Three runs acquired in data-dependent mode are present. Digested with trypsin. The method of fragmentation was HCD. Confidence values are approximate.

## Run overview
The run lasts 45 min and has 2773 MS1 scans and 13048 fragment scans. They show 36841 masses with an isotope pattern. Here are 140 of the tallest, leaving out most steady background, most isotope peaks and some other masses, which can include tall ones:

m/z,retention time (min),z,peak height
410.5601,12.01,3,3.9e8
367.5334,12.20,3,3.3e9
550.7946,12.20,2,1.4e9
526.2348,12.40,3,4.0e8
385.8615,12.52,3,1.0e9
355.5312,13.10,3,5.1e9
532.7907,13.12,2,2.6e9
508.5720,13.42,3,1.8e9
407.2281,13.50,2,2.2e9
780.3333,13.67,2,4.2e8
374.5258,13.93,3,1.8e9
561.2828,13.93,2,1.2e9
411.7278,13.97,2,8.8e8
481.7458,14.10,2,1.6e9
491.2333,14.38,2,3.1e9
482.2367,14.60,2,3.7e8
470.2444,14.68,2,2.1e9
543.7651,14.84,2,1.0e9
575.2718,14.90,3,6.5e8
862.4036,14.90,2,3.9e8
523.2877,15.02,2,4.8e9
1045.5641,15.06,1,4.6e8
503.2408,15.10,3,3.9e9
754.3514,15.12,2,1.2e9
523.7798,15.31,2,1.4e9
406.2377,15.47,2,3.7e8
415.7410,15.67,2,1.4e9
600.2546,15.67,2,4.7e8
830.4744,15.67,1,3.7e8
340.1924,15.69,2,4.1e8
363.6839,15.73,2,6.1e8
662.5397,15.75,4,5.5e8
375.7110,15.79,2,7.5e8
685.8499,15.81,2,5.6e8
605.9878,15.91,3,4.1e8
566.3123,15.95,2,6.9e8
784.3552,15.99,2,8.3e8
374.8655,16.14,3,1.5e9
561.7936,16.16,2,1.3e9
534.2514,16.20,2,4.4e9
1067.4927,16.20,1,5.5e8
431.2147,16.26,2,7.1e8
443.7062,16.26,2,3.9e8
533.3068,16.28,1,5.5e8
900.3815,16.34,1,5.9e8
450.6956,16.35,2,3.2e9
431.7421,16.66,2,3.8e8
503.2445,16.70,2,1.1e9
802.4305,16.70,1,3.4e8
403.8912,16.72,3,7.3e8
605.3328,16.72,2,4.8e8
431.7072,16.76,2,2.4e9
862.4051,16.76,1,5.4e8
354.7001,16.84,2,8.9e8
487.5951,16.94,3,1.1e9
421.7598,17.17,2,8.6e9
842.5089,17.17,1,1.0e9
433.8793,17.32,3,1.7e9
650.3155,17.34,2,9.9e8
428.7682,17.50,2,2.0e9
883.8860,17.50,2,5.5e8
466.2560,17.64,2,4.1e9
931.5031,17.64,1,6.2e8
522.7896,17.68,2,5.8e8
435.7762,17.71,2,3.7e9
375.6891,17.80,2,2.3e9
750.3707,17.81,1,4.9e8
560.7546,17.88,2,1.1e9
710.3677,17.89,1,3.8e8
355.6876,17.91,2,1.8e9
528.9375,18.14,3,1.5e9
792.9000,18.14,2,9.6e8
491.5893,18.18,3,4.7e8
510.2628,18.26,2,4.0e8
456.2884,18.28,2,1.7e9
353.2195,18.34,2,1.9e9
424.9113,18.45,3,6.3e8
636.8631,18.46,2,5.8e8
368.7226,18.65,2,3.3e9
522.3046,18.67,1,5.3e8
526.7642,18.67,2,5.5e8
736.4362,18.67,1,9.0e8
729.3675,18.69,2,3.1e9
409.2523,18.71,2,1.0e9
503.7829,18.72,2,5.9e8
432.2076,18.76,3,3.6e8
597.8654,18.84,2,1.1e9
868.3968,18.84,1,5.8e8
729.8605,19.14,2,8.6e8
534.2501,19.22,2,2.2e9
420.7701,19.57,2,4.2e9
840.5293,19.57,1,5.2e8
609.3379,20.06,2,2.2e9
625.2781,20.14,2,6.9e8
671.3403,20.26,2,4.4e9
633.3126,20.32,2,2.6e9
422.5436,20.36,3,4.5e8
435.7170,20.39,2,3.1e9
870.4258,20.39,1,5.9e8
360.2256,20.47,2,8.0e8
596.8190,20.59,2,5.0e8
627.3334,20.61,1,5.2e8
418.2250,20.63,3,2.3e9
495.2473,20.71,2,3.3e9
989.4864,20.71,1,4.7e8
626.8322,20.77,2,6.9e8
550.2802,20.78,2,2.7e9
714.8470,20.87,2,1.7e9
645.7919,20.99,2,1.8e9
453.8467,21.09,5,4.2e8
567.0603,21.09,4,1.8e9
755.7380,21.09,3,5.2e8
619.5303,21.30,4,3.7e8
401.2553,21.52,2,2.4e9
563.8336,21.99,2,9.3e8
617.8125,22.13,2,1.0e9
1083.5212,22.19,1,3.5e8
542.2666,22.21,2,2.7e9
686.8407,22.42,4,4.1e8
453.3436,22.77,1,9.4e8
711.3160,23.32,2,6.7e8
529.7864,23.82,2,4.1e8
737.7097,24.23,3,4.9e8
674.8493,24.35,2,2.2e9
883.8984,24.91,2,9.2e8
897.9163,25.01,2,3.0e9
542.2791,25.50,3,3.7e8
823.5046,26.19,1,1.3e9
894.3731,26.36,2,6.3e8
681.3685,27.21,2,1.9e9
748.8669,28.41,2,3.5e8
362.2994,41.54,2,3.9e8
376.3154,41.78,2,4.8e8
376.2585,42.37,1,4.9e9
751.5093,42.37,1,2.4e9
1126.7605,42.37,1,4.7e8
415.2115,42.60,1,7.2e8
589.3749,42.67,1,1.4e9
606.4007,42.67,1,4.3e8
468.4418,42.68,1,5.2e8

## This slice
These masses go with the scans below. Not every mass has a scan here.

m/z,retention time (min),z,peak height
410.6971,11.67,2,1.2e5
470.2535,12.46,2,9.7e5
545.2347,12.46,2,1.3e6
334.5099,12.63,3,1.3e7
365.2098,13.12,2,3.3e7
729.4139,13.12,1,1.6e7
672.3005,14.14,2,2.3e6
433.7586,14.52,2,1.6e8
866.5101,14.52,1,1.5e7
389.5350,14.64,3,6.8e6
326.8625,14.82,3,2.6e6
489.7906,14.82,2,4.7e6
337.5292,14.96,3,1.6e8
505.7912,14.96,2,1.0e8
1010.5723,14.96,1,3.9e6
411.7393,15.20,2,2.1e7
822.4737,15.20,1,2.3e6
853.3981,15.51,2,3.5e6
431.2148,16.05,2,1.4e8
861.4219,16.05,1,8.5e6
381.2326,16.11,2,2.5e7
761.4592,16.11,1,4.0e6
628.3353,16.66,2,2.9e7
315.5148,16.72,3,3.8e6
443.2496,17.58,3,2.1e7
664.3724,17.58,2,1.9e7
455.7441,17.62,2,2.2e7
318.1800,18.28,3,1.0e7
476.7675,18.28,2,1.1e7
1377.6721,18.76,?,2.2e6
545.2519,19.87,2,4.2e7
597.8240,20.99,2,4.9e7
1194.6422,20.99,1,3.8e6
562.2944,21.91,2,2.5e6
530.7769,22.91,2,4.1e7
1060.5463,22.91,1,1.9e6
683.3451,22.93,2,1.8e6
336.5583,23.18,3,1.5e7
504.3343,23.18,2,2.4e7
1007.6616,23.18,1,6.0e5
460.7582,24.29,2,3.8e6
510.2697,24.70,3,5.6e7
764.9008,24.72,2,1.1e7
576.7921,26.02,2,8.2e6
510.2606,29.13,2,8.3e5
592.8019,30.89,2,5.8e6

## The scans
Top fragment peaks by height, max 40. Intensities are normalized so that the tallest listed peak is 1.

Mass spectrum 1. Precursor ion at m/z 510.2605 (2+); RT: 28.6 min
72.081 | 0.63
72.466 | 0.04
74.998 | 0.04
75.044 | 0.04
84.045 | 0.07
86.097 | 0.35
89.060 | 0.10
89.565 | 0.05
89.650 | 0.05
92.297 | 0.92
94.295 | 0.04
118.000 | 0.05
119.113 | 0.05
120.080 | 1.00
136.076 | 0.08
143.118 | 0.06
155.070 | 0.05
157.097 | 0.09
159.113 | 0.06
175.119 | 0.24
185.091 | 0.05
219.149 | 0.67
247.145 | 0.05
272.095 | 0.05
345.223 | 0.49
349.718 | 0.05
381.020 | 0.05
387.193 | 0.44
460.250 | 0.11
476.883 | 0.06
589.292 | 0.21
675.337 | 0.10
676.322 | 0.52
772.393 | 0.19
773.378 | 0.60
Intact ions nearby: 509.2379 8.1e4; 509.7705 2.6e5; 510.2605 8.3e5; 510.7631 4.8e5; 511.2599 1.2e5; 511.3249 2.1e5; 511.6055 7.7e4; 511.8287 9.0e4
Call: not identified

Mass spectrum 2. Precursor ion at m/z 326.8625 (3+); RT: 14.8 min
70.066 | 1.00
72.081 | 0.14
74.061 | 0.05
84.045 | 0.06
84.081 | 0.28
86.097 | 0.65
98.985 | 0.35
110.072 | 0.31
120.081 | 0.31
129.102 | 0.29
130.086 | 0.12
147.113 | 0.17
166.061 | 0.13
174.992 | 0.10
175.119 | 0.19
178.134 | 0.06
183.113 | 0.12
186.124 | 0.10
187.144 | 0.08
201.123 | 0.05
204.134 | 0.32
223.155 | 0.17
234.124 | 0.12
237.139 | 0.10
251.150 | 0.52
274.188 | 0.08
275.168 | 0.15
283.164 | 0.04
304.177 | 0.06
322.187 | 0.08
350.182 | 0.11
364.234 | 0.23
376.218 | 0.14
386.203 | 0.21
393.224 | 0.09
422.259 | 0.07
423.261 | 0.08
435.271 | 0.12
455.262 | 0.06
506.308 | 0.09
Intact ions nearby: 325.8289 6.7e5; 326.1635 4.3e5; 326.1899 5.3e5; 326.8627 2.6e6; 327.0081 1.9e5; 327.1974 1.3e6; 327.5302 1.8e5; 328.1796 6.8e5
Call: LHIAAPTAGK
Posterior probability: 99%
Peak identities: 70.07 immonium P; 86.10 immonium L/I; 251.15 b2; 204.13 y2; 110.07 immonium H; 129.10 y1-18; 84.08 immonium K-17; 364.23 b3; 147.11 y1; 223.16 a2; 275.17 y3; 376.22 y4; 435.27 b4; 130.09 y1-17; 237.14 y5^2; 186.12 y2-18; 393.22 internal HIAA; 506.31 b5; 322.19 internal HIA; 455.26 y5-18; 74.06 y1^2

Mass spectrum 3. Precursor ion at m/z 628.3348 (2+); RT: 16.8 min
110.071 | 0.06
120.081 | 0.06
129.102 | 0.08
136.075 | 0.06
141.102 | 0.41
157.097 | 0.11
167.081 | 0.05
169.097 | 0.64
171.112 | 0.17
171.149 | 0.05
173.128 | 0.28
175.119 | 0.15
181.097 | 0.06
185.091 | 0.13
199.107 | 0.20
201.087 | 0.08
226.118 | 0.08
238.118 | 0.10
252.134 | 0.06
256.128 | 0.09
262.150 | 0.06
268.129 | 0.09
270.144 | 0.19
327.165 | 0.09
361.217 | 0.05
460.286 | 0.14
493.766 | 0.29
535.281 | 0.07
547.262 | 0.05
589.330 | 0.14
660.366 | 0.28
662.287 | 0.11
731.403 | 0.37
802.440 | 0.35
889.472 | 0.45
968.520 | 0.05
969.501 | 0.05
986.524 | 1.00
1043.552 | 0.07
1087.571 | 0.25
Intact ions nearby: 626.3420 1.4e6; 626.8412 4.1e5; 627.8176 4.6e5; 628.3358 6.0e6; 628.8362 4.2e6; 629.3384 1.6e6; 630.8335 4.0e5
Call: APTPSAAAEVVSR
Posterior probability: 99%
Peak identities: 986.52 y10; 169.10 b2; 889.47 y9; 141.10 a2; 731.40 y7; 802.44 y8; 493.77 y10^2; 660.37 y6; 1087.57 y11; 199.11 internal PT; 270.14 b3; 171.11 internal PT-28; 175.12 y1; 589.33 y5; 460.29 y4; 185.09 internal PS; 157.10 internal PS-28; 238.12 internal PSA-18; 256.13 internal PSA; 327.17 internal PSAA; 201.09 internal AE; 535.28 y11-18^2; 252.13 b3-18; 262.15 y2; 181.10 internal PT-18; 969.50 y10-17; 167.08 internal PS-18; 968.52 y10-18; 361.22 y3

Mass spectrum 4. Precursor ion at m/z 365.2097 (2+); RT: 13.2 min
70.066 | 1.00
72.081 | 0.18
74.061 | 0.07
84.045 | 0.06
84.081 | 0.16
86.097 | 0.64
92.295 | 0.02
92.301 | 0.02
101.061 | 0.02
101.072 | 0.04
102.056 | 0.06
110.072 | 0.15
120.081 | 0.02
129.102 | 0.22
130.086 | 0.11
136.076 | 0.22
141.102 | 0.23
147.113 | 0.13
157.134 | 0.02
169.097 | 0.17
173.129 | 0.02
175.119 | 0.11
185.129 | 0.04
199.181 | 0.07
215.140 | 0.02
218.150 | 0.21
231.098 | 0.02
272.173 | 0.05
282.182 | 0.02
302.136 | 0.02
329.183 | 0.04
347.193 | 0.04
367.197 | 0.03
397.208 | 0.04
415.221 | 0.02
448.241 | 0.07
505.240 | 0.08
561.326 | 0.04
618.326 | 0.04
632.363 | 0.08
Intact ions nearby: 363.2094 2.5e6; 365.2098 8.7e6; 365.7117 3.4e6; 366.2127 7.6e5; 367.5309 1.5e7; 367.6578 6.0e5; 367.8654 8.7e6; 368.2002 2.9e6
Call: PALTEAK
Posterior probability: 99%
Peak identities: 70.07 immonium P; 86.10 immonium L/I; 141.10 a2; 129.10 y1-18; 218.15 y2; 169.10 b2; 84.08 immonium K-17; 147.11 y1; 130.09 y1-17; 632.36 y6; 448.24 y4; 74.06 immonium T; 84.05 immonium E-18; 102.06 immonium E; 329.18 y3-18; 347.19 y3; 561.33 y5; 185.13 internal AL; 282.18 b3; 231.10 internal TE; 215.14 internal LT; 415.22 internal ALTE; 302.14 internal TEA; 157.13 internal AL-28

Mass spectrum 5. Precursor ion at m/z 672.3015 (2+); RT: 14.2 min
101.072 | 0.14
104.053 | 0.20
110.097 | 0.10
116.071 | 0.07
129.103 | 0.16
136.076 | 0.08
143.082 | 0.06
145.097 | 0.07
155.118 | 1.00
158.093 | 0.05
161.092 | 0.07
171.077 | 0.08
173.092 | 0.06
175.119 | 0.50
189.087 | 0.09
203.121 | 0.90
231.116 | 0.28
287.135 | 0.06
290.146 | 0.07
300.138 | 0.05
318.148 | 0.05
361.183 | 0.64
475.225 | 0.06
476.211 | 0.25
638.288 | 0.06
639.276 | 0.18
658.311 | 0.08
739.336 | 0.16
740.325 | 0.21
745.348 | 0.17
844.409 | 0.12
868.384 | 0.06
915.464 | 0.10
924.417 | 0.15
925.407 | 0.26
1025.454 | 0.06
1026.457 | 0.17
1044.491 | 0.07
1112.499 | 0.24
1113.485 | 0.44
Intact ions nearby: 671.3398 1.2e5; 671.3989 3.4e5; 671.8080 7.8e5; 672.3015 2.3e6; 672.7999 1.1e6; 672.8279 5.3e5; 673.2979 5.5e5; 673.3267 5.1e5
Call: VMSTGQTYN(+0.98)ADR
Posterior probability: 95%
Peak identities: 203.12 a2; 361.18 y3; 175.12 y1; 1113.49 y10; 231.12 b2; 925.41 y8; 476.21 b5; 740.33 y6; 104.05 immonium M; 639.28 y5; 1026.46 y9; 101.07 immonium Q; 189.09 internal ST; 171.08 internal ST-18; 136.08 immonium Y; 161.09 internal ST-28; 290.15 y2; 868.38 b8; 287.14 internal TGQ; 158.09 y1-17; 318.15 b3; 300.14 b3-18

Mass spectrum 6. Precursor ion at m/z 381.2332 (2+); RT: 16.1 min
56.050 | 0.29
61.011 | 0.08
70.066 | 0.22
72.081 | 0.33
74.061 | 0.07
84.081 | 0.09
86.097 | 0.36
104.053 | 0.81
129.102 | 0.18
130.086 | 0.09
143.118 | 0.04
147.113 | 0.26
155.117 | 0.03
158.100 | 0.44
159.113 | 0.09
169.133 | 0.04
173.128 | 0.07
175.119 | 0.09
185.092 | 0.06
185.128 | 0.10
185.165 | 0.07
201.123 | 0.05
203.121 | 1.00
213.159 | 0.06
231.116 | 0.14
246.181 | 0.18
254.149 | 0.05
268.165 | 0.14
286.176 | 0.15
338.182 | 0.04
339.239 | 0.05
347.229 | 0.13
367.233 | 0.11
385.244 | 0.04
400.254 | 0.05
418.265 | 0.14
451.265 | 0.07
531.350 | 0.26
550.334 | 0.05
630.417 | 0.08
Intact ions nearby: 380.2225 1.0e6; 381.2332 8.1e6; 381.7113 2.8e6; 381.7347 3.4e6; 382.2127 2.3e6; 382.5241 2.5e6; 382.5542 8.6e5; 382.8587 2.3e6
Call: MVIATVK
Posterior probability: 99%
Peak identities: 203.12 a2; 104.05 immonium M; 86.10 immonium L/I; 72.08 immonium V; 531.35 y5; 147.11 y1; 129.10 y1-18; 246.18 y2; 286.18 internal IAT; 418.27 y4; 231.12 b2; 268.17 internal IAT-18; 347.23 y3; 185.13 internal IA; 130.09 y1-17; 84.08 immonium K-17; 630.42 y6; 74.06 immonium T; 185.17 internal VI-28; 213.16 internal VI; 400.25 y4-18; 201.12 y4-17^2; 385.24 internal VIAT

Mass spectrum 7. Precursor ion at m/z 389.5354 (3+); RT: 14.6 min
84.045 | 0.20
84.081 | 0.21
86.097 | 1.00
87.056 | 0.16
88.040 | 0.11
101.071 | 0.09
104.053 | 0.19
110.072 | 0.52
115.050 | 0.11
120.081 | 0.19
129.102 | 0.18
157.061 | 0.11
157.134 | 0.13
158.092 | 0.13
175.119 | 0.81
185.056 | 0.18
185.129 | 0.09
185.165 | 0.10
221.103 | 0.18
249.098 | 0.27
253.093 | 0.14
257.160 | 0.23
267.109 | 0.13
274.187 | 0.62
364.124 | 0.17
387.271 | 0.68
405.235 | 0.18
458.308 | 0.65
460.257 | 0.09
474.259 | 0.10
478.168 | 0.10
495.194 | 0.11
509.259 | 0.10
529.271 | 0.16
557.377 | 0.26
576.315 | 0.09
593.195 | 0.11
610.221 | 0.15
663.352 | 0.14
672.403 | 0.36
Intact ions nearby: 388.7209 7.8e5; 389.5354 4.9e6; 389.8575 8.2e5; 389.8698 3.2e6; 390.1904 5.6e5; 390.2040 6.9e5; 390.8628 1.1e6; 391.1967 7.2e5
Call: no peptide assigned

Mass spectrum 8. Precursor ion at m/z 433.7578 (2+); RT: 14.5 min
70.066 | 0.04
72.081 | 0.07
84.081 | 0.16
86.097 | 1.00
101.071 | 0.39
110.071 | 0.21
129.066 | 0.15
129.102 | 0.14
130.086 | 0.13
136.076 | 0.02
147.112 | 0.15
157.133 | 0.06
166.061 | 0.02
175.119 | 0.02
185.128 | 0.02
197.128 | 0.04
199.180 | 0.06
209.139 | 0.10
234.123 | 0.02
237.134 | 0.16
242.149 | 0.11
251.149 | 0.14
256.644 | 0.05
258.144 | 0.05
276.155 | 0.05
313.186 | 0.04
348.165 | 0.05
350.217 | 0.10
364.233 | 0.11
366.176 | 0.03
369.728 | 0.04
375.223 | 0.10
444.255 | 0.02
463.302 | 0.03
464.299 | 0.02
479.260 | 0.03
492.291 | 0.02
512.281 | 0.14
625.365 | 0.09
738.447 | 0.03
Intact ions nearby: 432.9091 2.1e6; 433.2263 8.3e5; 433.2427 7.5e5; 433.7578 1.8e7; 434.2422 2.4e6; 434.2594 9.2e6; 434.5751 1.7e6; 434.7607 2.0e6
Call: GALLHVEK
Posterior probability: 99%
Peak identities: 86.10 immonium L/I; 101.07 a2; 110.07 immonium H; 84.08 immonium K-17; 237.13 internal HV; 147.11 y1; 129.07 b2; 251.15 internal LH; 512.28 y4; 129.10 y1-18; 130.09 y1-17; 242.15 b3; 364.23 internal LLH; 209.14 internal HV-28; 375.22 y3; 350.22 internal LHV; 625.37 y5; 72.08 immonium V; 157.13 internal AL-28; 256.64 y4^2; 276.16 y2; 258.14 y2-18; 348.17 internal HVE-18; 313.19 y5^2; 369.73 y6^2; 366.18 internal HVE; 738.45 y6; 479.26 internal LHVE; 463.30 internal LLHV; 185.13 internal AL; 464.30 a5; 492.29 b5

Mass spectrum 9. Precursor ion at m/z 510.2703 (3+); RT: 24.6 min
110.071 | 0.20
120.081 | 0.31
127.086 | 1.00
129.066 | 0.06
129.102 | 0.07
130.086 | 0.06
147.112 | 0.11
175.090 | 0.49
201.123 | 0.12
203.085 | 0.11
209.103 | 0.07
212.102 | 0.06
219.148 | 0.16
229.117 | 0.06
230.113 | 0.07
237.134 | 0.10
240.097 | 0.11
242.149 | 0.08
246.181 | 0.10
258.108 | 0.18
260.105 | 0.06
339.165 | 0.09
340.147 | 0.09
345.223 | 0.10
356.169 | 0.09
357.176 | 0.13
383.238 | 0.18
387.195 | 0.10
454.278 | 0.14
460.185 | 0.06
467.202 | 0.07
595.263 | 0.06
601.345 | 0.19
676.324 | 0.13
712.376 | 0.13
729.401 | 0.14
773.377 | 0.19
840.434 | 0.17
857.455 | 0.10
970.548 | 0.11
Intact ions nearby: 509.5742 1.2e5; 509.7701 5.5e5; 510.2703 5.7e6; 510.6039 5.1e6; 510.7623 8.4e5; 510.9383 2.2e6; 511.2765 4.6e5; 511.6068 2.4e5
Call: AMQEVLQQFAHVK
Posterior probability: 99%
Peak identities: 175.09 a2; 120.08 immonium F; 110.07 immonium H; 601.35 y5; 383.24 y3; 258.11 internal QE; 840.43 y7-17; 454.28 y4; 729.40 y6; 357.18 internal QEV; 712.38 y6-17; 201.12 internal EV-28; 240.10 internal QE-18; 970.55 y8; 203.09 b2; 147.11 y1; 857.46 y7; 237.13 internal HV; 246.18 y2; 356.17 internal FAH; 339.17 internal QEV-18; 242.15 internal LQ; 230.11 internal QE-28; 129.10 y1-18; 209.10 internal AH; 460.19 b4; 260.11 internal MQ; 229.12 internal EV; 130.09 y1-17

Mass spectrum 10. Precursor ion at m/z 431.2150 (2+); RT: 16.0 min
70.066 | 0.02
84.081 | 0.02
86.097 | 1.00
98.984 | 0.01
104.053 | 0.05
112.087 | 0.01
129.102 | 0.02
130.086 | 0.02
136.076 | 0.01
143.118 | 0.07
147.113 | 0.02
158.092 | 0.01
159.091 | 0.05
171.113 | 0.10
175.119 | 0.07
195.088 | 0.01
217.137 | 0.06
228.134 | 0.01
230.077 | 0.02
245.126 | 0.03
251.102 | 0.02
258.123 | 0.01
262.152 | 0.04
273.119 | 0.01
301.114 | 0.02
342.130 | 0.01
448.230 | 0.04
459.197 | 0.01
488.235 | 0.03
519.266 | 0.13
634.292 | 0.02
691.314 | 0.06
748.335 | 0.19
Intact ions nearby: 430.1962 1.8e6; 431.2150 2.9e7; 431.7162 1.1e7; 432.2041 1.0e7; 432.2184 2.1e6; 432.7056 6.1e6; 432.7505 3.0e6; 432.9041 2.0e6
Call: LGGDAWSR
Posterior probability: 99%
Peak identities: 86.10 immonium L/I; 748.34 y7; 519.27 y4; 171.11 b2; 143.12 a2; 175.12 y1; 691.31 y6; 159.09 immonium W; 448.23 y3; 262.15 y2; 245.13 y2-17; 301.11 internal GGDA; 230.08 internal GGD; 634.29 y5; 228.13 b3; 158.09 y1-17; 112.09 immonium R-17; 258.12 internal AW

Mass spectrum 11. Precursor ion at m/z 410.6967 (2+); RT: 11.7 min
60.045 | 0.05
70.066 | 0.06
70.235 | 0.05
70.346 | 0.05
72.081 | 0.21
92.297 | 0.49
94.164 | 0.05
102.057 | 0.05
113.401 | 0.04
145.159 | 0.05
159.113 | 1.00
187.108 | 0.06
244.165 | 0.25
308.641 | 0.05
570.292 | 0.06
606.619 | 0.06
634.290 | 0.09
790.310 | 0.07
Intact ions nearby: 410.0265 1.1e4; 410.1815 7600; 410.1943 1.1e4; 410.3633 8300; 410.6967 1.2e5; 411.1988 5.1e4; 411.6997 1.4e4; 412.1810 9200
Call: SVNM(+15.99)EPK
Posterior probability: 80%
Peak identities: 159.11 a2; 244.17 y2; 72.08 immonium V; 634.29 y5; 70.07 immonium P; 570.29 y5-64; 187.11 b2; 60.05 a1; 102.06 immonium E; 308.64 y5-18^2

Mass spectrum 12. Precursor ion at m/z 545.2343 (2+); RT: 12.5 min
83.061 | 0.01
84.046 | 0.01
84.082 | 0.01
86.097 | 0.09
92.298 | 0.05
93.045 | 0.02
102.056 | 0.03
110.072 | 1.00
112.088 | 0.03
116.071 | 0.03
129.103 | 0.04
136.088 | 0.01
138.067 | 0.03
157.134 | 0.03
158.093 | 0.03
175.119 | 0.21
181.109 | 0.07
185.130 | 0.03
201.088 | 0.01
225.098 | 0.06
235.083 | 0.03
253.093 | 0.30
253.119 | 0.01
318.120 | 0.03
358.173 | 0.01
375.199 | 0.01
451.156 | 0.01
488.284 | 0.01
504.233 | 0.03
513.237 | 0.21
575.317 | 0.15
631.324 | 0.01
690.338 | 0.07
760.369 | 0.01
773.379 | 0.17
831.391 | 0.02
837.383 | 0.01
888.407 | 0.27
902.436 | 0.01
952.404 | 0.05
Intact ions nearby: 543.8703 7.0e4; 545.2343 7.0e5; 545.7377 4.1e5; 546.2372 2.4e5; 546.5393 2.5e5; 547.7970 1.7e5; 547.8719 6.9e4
Call: HDM(+15.99)DSLAER
Posterior probability: 99%
Peak identities: 110.07 immonium H; 253.09 b2; 888.41 y8-64; 513.24 parent-64^2; 175.12 y1; 773.38 y7-64; 575.32 y5; 86.10 immonium L/I; 690.34 y6; 225.10 a2; 952.40 y8; 157.13 internal LA-28; 158.09 y1-17; 185.13 internal LA; 112.09 immonium R-17; 102.06 immonium E; 235.08 b2-18; 84.05 immonium E-18; 488.28 y4; 451.16 b4-64; 358.17 y3-17; 837.38 y7; 375.20 y3; 201.09 internal AE

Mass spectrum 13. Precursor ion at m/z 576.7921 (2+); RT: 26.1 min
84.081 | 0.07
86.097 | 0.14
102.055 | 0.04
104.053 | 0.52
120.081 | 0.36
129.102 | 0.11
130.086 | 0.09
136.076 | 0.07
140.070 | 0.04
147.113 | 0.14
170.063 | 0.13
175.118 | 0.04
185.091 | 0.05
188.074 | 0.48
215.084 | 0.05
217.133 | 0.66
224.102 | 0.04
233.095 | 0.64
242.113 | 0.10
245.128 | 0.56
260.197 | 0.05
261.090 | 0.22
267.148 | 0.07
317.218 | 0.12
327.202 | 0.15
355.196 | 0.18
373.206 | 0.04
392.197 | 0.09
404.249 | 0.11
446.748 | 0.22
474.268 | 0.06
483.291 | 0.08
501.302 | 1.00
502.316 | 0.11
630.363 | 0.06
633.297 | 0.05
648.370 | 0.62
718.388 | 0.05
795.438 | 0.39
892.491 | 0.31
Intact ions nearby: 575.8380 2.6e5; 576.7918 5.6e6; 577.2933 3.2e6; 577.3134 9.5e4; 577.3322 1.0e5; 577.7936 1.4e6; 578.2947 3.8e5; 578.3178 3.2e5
Call: MEPFFPSGLK
Posterior probability: 99%
Peak identities: 501.30 y5; 217.13 internal PF-28; 233.10 a2; 648.37 y6; 245.13 internal PF; 104.05 immonium M; 795.44 y7; 120.08 immonium F; 892.49 y8; 446.75 y8^2; 261.09 b2; 355.20 internal PSGL; 147.11 y1; 86.10 immonium L/I; 317.22 y3; 129.10 y1-18; 404.25 y4; 242.11 internal PSG; 392.20 internal PFF; 130.09 y1-17; 483.29 y5-18; 84.08 immonium K-17; 630.36 y6-18; 185.09 internal PS; 260.20 y2; 102.06 immonium E; 224.10 internal PSG-18

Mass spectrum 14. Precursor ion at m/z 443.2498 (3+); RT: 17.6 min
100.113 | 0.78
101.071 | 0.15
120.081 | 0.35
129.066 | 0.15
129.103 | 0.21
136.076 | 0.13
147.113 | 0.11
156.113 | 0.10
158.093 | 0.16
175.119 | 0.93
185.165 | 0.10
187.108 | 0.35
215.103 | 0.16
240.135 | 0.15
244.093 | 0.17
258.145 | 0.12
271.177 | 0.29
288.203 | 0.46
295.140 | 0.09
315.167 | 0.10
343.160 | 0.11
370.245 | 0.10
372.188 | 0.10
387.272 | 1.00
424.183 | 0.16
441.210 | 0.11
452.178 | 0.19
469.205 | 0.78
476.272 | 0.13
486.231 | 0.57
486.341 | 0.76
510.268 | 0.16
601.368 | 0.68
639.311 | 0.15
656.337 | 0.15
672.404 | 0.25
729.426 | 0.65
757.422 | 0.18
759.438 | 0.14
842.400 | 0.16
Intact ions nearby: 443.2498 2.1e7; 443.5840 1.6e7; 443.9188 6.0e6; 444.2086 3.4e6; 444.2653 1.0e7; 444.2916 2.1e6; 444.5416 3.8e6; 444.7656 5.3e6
Call: KENNLGADVVLR
Posterior probability: 99%
Peak identities: 387.27 y3; 175.12 y1; 469.21 b4-17; 486.34 y4; 601.37 y5; 729.43 y7; 486.23 b4; 288.20 y2; 187.11 internal DV-28; 271.18 y2-17; 672.40 y6; 244.09 internal EN; 158.09 y1-17; 215.10 internal DV; 842.40 b8; 639.31 b6-17; 101.07 internal GA-28; 129.07 internal GA; 240.14 b2-18; 656.34 b6; 258.15 b2; 343.16 internal GADV; 372.19 b3; 370.25 y3-17

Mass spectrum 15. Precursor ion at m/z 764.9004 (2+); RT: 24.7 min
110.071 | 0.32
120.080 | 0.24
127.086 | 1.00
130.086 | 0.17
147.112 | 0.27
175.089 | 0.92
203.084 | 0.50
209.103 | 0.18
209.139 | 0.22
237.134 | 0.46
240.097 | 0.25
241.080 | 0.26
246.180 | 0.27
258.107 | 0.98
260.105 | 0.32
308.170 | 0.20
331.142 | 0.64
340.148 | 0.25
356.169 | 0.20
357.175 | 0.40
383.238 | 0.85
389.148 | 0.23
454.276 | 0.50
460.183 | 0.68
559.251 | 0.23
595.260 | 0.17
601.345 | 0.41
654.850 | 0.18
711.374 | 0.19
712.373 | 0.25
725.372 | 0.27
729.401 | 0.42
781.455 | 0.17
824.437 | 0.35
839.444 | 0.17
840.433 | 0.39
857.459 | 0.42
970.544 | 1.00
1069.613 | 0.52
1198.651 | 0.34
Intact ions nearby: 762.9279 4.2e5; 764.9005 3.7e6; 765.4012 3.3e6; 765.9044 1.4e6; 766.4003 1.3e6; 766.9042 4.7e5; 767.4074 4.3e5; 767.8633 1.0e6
Same neutral mass as scan 9, in a different charge state and at about the same time. Shared peaks include that scan's y1, y2, y3, y4, y5, y6, y7 and y8.
Call: AMQEVLQQFAHVK
Posterior probability: 99%
Peak identities: 970.54 y8; 258.11 internal QE; 175.09 a2; 383.24 y3; 460.18 b4; 331.14 b3; 1069.61 y9; 203.08 b2; 454.28 y4; 237.13 internal HV; 729.40 y6; 857.46 y7; 601.35 y5; 357.18 internal QEV; 840.43 y7-17; 1198.65 y10; 110.07 immonium H; 260.11 internal MQ; 147.11 y1; 246.18 y2; 240.10 internal QE-18; 712.37 y6-17; 120.08 immonium F; 389.15 internal MQE; 559.25 b5; 209.14 internal HV-28; 308.17 internal AHV; 356.17 internal FAH; 209.10 internal AH; 654.85 y11-18^2; 130.09 y1-17

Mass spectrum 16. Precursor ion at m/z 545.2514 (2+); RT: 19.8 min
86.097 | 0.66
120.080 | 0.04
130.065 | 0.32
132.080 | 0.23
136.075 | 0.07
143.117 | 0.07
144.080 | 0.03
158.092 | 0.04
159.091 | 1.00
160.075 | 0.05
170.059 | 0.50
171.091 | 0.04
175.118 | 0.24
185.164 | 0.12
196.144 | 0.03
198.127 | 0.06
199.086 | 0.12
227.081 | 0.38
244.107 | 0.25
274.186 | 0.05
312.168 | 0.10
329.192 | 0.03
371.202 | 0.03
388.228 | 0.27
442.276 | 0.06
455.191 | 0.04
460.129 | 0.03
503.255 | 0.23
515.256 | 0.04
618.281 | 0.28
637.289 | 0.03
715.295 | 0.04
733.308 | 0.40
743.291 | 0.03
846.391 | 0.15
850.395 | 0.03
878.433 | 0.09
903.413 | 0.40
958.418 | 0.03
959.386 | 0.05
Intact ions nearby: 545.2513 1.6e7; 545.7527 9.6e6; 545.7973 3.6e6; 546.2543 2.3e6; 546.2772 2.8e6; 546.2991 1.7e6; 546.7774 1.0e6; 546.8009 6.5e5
Call: WGIDDDNVR
Posterior probability: 99%
Peak identities: 159.09 immonium W; 86.10 immonium L/I; 733.31 y6; 903.41 y8; 618.28 y5; 388.23 y3; 244.11 b2; 175.12 y1; 503.26 y4; 846.39 y7; 274.19 y2; 715.30 y6-18; 158.09 y1-17; 371.20 y3-17; 460.13 internal DDDN; 329.19 a3

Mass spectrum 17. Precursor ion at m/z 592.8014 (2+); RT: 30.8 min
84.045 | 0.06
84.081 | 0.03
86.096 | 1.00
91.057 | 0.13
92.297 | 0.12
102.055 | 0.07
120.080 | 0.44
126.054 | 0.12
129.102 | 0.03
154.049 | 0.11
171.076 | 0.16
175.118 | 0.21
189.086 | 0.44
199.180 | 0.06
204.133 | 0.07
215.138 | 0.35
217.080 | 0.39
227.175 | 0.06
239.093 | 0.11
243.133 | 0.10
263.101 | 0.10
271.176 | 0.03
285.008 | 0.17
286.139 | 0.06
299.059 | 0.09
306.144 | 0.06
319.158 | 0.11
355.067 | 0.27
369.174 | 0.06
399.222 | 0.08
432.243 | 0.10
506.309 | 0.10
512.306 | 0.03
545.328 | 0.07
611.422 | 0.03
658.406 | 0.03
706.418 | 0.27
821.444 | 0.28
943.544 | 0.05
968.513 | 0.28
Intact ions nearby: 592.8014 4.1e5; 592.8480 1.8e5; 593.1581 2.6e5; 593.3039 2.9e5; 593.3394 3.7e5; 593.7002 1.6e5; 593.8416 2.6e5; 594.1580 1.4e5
Call: SEFDLSAFLR
Posterior probability: 99%
Peak identities: 86.10 immonium L/I; 189.09 a2; 120.08 immonium F; 217.08 b2; 968.51 y8; 821.44 y7; 706.42 y6; 175.12 y1; 506.31 y4; 263.10 internal FD; 102.06 immonium E; 84.05 immonium E-18; 306.14 internal SAF; 271.18 y2-17

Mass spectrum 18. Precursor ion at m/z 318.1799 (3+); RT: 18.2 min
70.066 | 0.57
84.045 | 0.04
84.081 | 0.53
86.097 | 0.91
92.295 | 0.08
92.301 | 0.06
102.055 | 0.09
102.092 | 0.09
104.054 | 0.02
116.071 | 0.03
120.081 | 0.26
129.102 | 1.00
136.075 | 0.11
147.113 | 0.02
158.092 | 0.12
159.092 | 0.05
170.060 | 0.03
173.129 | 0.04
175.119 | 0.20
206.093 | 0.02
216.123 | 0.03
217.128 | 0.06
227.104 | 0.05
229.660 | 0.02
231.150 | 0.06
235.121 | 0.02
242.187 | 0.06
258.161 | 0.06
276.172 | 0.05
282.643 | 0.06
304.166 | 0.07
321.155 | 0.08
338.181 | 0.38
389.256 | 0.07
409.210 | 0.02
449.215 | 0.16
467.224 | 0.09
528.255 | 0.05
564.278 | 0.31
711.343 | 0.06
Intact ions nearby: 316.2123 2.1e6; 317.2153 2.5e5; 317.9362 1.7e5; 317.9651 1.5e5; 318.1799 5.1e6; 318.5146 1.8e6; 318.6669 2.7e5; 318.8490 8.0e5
Call: LKFPEYR
Posterior probability: 98%
Peak identities: 86.10 immonium L/I; 70.07 immonium P; 84.08 immonium K-17; 338.18 y2; 564.28 y4; 120.08 immonium F; 175.12 y1; 449.22 y3-18; 158.09 y1-17; 136.08 immonium Y; 467.22 y3; 102.06 immonium E; 321.16 y2-17; 389.26 b3; 242.19 b2; 711.34 y5; 282.64 y4^2; 227.10 internal PE; 276.17 internal KF; 84.05 immonium E-18

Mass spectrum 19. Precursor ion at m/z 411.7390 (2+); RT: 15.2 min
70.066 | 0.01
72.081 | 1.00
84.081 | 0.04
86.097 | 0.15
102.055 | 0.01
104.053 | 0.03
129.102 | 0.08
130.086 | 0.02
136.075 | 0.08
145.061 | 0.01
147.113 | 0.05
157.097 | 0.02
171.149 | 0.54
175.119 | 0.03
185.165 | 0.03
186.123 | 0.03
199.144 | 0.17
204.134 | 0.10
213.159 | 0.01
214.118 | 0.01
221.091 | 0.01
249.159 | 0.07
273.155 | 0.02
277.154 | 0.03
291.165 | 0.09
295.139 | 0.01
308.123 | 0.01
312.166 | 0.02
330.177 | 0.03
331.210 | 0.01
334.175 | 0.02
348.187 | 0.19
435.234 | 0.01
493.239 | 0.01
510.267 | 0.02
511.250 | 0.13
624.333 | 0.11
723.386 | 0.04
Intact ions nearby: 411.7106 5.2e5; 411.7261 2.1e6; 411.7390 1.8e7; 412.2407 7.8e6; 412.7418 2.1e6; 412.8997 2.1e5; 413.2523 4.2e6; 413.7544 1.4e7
Call: VVLYGSGK
Posterior probability: 99%
Peak identities: 72.08 immonium V; 171.15 a2; 348.19 y4; 199.14 b2; 86.10 immonium L/I; 511.25 y5; 624.33 y6; 204.13 y2; 291.17 y3; 129.10 y1-18; 136.08 immonium Y; 249.16 internal LY-28; 147.11 y1; 84.08 immonium K-17; 186.12 y2-18; 277.15 internal LY; 330.18 y4-18; 185.17 internal VL-28; 334.18 internal LYG; 130.09 y1-17; 273.16 y3-18; 221.09 internal YG; 213.16 internal VL; 145.06 internal GS; 493.24 y5-18; 308.12 internal YGS

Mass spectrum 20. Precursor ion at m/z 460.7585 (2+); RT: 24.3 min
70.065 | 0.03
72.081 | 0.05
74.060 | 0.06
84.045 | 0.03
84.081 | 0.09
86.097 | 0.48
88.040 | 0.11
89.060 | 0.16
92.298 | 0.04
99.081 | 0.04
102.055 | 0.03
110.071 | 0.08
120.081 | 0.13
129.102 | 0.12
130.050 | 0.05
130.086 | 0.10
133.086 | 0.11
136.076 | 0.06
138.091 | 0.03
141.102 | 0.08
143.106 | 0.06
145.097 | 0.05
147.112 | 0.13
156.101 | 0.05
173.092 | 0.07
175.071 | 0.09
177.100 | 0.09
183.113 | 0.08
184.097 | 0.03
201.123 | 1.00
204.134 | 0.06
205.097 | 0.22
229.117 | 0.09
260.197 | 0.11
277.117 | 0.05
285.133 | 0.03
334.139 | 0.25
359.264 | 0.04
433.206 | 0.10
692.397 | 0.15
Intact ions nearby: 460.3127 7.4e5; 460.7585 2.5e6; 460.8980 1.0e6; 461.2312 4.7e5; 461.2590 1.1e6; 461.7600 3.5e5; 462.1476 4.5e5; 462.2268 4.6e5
Call: DLGFEVIK
Posterior probability: 99%
Peak identities: 201.12 a2; 86.10 immonium L/I; 334.14 internal GFE; 205.10 internal GF; 692.40 y6; 120.08 immonium F; 147.11 y1; 129.10 y1-18; 260.20 y2; 88.04 a1; 130.09 y1-17; 433.21 b4; 84.08 immonium K-17; 177.10 internal GF-28; 229.12 b2; 277.12 internal FE; 72.08 immonium V; 359.26 y3; 84.05 immonium E-18; 102.06 immonium E

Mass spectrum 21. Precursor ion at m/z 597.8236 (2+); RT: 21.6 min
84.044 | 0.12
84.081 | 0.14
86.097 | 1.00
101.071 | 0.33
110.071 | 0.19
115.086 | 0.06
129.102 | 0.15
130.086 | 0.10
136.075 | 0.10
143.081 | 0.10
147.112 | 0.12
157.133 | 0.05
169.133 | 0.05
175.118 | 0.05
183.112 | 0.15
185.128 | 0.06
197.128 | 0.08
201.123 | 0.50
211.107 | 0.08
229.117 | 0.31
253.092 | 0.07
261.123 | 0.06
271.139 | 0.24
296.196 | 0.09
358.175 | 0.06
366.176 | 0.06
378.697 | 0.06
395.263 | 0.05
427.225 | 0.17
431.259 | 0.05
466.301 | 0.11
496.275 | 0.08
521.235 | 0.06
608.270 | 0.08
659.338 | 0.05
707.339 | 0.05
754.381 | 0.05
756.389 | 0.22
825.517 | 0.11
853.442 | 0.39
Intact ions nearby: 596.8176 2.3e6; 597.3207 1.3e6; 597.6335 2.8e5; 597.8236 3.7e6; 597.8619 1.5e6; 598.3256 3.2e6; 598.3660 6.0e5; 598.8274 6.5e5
Call: EVIPPYYSVK
Posterior probability: 99%
Peak identities: 86.10 immonium L/I; 201.12 a2; 853.44 y7; 229.12 b2; 756.39 y6; 427.23 y7^2; 129.10 y1-18; 84.08 immonium K-17; 147.11 y1; 84.04 immonium E-18; 136.08 immonium Y; 130.09 y1-17; 211.11 b2-18; 496.28 y4; 608.27 internal PPYYS; 521.24 internal PPYY; 378.70 y6^2; 261.12 internal PY; 358.18 internal PPY; 659.34 y5; 707.34 internal PPYYSV

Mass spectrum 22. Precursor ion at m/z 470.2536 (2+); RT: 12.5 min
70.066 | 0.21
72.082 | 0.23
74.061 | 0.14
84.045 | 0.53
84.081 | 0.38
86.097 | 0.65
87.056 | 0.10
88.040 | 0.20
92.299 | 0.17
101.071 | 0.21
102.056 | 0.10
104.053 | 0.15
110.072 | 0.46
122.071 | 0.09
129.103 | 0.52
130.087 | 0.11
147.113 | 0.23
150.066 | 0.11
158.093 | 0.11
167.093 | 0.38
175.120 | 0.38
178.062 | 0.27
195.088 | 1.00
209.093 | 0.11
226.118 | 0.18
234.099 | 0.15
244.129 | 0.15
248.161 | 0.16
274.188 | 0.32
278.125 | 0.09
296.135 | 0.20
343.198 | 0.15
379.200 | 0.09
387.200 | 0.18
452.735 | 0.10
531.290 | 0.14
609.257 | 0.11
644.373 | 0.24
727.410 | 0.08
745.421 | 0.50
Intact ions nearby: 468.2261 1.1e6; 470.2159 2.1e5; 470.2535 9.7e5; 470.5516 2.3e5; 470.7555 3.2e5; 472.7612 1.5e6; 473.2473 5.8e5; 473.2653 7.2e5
Call: GHTIQEVR
Posterior probability: 99%
Peak identities: 195.09 b2; 86.10 immonium L/I; 84.05 immonium E-18; 745.42 y6; 110.07 immonium H; 175.12 y1; 167.09 a2; 274.19 y2; 644.37 y5; 72.08 immonium V; 101.07 immonium Q; 296.14 b3; 343.20 internal TIQ; 74.06 immonium T; 531.29 y4; 158.09 y1-17; 102.06 immonium E; 278.13 b3-18; 727.41 y6-18

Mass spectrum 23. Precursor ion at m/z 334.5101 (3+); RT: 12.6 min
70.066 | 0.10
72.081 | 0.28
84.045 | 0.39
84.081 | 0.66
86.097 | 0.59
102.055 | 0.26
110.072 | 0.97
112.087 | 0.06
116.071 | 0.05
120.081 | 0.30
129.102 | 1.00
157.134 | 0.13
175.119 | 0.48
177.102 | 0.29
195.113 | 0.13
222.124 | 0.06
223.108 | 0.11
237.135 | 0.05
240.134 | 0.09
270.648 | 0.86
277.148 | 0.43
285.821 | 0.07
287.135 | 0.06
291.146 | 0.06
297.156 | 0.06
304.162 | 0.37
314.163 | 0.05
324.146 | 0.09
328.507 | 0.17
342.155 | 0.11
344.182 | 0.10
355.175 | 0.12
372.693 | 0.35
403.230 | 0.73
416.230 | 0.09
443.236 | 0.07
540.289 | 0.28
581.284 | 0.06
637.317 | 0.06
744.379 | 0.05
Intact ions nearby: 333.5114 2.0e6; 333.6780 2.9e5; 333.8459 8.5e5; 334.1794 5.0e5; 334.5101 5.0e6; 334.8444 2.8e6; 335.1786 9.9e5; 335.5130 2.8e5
Call: EKGFHVER
Posterior probability: 99%
Peak identities: 110.07 immonium H; 270.65 y4^2; 403.23 y3; 84.08 immonium K-17; 175.12 y1; 84.05 immonium E-18; 304.16 y2; 372.69 y6^2; 120.08 immonium F; 72.08 immonium V; 540.29 y4; 102.06 a1; 328.51 parent-18^3; 223.11 b4-17^2; 342.16 internal GFH; 344.18 y5^2; 240.13 b2-18; 112.09 immonium R-17; 581.28 b5-18; 287.14 y2-17; 291.15 b5-18^2; 297.16 b3-18; 744.38 y6; 237.14 internal HV

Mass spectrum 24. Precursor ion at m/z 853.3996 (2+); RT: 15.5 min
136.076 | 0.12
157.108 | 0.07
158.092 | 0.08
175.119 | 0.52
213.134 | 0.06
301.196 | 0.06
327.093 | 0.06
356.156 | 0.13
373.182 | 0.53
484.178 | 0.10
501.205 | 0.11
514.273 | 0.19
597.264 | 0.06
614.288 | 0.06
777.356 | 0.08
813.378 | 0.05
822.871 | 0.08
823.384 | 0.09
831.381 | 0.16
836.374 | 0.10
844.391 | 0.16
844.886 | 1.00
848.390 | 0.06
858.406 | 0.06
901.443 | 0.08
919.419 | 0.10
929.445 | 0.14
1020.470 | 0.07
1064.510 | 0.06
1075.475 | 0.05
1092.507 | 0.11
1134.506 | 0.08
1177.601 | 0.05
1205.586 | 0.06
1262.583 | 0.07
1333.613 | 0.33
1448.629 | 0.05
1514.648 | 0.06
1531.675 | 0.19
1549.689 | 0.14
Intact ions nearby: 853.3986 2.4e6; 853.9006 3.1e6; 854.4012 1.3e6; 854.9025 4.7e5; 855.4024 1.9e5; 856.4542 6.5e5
Call: RTDAQNTAAYIGN(-17.03)GDR
Posterior probability: 70%
Peak identities: 844.89 parent-17^2; 373.18 b3; 175.12 y1; 1333.61 y13; 1531.68 b15; 844.39 parent-18^2; 929.45 b9; 1549.69 y15; 356.16 b3-17; 136.08 immonium Y; 1092.51 b10; 501.21 y5; 919.42 y9; 484.18 y5-17; 1134.51 y11; 777.36 y7; 901.44 a9; 158.09 y1-17; 1020.47 y10; 157.11 y1-18; 1262.58 y12; 1205.59 b11; 848.39 y8; 1514.65 b15-17; 1064.51 a10; 614.29 y6; 858.41 b8; 597.26 y6-17; 327.09 internal GN(-17.03)GD; 1075.48 b10-17; 1448.63 y14; 1177.60 a11

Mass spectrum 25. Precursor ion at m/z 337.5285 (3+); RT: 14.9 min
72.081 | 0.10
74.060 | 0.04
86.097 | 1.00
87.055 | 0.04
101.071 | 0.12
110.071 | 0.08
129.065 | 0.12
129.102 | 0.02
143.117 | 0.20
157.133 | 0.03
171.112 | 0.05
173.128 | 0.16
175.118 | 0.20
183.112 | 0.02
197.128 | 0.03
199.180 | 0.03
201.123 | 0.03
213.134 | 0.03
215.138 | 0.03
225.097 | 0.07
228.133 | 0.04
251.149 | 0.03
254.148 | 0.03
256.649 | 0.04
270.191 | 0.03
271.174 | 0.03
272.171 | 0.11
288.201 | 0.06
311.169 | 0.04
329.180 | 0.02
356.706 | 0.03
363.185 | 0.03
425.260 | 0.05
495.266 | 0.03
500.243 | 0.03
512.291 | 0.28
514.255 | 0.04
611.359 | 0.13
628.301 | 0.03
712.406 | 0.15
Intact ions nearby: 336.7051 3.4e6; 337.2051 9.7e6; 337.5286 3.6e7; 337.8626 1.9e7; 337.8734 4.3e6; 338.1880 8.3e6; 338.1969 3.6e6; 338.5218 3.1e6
Call: AGGLTVSHLR
Posterior probability: 99%
Peak identities: 86.10 immonium L/I; 512.29 y4; 143.12 internal GL-28; 175.12 y1; 173.13 internal TV-28; 712.41 y6; 611.36 y5; 129.07 b2; 101.07 a2; 72.08 immonium V; 110.07 immonium H; 225.10 internal SH; 288.20 y2; 425.26 y3; 171.11 internal GL; 74.06 immonium T; 256.65 y4^2; 228.13 internal GGL; 215.14 internal LT; 251.15 internal HL; 201.12 internal TV; 270.19 y2-18; 197.13 internal LT-18; 356.71 y6^2; 495.27 y4-17; 271.17 y2-17; 213.13 y3^2; 183.11 internal TV-18; 329.18 internal GGLT

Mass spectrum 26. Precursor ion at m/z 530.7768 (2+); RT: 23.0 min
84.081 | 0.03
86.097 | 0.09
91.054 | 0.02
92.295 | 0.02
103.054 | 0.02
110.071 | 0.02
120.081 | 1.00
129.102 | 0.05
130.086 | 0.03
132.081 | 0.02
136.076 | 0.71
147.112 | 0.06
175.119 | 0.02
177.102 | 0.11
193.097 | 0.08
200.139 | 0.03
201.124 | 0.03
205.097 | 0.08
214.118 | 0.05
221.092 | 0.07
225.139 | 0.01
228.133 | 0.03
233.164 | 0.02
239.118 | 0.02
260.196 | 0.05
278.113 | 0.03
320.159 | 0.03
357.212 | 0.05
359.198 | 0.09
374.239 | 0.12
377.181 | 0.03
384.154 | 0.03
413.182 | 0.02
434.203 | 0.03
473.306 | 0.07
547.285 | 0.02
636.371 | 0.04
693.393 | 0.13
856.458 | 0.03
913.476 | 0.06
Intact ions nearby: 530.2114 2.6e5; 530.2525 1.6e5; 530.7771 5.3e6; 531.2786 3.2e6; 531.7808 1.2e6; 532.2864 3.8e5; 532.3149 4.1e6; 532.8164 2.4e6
Call: FGYGYVNLK
Posterior probability: 99%
Peak identities: 120.08 immonium F; 136.08 immonium Y; 693.39 y6; 374.24 y3; 177.10 a2; 86.10 immonium L/I; 205.10 b2; 193.10 internal GY-28; 221.09 internal GY; 473.31 y4; 147.11 y1; 913.48 y8; 260.20 y2; 129.10 y1-18; 214.12 internal VN; 357.21 y3-17; 636.37 y5; 320.16 internal GYV; 130.09 y1-17; 377.18 internal YVN; 84.08 immonium K-17; 200.14 internal NL-28; 434.20 internal GYVN; 384.15 internal YGY; 856.46 y7; 278.11 internal GYG; 228.13 internal NL

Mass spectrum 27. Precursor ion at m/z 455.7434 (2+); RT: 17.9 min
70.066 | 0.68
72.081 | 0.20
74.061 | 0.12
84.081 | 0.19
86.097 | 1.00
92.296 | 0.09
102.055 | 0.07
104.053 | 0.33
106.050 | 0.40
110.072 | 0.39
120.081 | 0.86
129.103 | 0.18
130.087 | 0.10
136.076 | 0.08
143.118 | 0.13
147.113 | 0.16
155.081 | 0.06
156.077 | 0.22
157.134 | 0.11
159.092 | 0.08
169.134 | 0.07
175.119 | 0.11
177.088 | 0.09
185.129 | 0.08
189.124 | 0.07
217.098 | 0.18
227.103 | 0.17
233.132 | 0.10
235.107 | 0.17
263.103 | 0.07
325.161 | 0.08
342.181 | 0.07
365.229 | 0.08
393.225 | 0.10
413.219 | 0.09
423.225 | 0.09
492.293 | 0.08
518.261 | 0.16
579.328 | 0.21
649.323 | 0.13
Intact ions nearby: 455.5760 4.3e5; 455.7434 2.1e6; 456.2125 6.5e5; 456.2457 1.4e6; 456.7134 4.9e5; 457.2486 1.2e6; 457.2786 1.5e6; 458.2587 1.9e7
Call: LAAHPPFAS
Posterior probability: 45%
Peak identities: 86.10 immonium L/I; 120.08 immonium F; 70.07 immonium P; 106.05 y1; 110.07 immonium H; 518.26 y5; 157.13 a2; 393.23 b4; 177.09 y2; 413.22 internal PPFA; 185.13 b2; 365.23 a4; 342.18 internal PPF

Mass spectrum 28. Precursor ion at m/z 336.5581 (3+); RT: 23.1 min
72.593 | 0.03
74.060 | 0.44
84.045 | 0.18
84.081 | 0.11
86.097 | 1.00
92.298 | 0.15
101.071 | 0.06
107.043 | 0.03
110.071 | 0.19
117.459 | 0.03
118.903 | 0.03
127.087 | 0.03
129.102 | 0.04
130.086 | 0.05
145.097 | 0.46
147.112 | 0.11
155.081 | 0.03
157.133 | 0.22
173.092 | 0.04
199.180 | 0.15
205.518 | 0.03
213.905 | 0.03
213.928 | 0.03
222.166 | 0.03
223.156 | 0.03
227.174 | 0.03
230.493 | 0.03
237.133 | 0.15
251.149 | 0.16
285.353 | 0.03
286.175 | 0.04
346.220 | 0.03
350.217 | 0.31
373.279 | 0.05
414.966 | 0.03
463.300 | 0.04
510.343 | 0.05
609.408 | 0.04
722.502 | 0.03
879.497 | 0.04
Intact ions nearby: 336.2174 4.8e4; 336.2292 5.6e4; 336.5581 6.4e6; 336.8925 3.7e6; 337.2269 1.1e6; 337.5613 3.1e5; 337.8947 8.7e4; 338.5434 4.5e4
Call: TALLVHLLK
Posterior probability: 99%
Peak identities: 86.10 immonium L/I; 145.10 a2; 74.06 y1^2; 350.22 internal LVH; 110.07 immonium H; 251.15 internal HL; 237.13 internal VH; 199.18 internal LL-28; 84.08 immonium K-17; 147.11 y1; 373.28 y3; 510.34 y4; 130.09 y1-17; 173.09 b2; 463.30 internal LLVH; 129.10 y1-18; 286.18 b3; 609.41 y5; 223.16 internal HL-28; 227.17 internal LL; 722.50 y6; 155.08 b2-18

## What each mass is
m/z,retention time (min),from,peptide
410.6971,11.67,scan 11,SVNM(+15.99)EPK (uncertain)
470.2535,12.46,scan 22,GHTIQEVR
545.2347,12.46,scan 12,HDM(+15.99)DSLAER
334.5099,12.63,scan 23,EKGFHVER
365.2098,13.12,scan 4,PALTEAK
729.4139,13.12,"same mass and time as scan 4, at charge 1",PALTEAK
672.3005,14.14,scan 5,VMSTGQTYN(+0.98)ADR
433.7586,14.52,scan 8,GALLHVEK
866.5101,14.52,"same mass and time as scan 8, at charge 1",GALLHVEK
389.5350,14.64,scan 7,unlabelled
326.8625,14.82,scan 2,LHIAAPTAGK
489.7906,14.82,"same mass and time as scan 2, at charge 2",LHIAAPTAGK
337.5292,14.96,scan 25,AGGLTVSHLR
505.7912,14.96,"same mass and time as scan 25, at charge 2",AGGLTVSHLR
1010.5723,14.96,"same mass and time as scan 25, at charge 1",AGGLTVSHLR
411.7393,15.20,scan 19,VVLYGSGK
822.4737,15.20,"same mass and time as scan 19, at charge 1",VVLYGSGK
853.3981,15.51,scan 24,RTDAQNTAAYIGN(-17.03)GDR (uncertain)
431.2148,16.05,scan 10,LGGDAWSR
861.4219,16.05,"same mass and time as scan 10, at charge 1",LGGDAWSR
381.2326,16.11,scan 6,MVIATVK
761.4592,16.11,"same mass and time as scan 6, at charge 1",MVIATVK
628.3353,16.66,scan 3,APTPSAAAEVVSR
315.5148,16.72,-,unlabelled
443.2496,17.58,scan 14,KENNLGADVVLR
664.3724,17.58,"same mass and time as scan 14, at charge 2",KENNLGADVVLR
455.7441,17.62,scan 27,LAAHPPFAS (only a guess)
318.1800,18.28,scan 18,LKFPEYR
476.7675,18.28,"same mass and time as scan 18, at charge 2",LKFPEYR
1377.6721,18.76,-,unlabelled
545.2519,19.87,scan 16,WGIDDDNVR
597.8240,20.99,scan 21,EVIPPYYSVK
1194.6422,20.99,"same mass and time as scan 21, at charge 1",EVIPPYYSVK
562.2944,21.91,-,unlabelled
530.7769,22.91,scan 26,FGYGYVNLK
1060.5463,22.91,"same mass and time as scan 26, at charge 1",FGYGYVNLK
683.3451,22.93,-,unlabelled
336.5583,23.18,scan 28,TALLVHLLK
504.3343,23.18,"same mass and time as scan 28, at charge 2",TALLVHLLK
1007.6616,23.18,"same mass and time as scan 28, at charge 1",TALLVHLLK
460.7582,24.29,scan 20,DLGFEVIK
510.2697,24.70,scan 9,AMQEVLQQFAHVK
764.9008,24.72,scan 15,AMQEVLQQFAHVK
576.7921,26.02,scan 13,MEPFFPSGLK
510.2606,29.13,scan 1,unlabelled
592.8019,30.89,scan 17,SEFDLSAFLR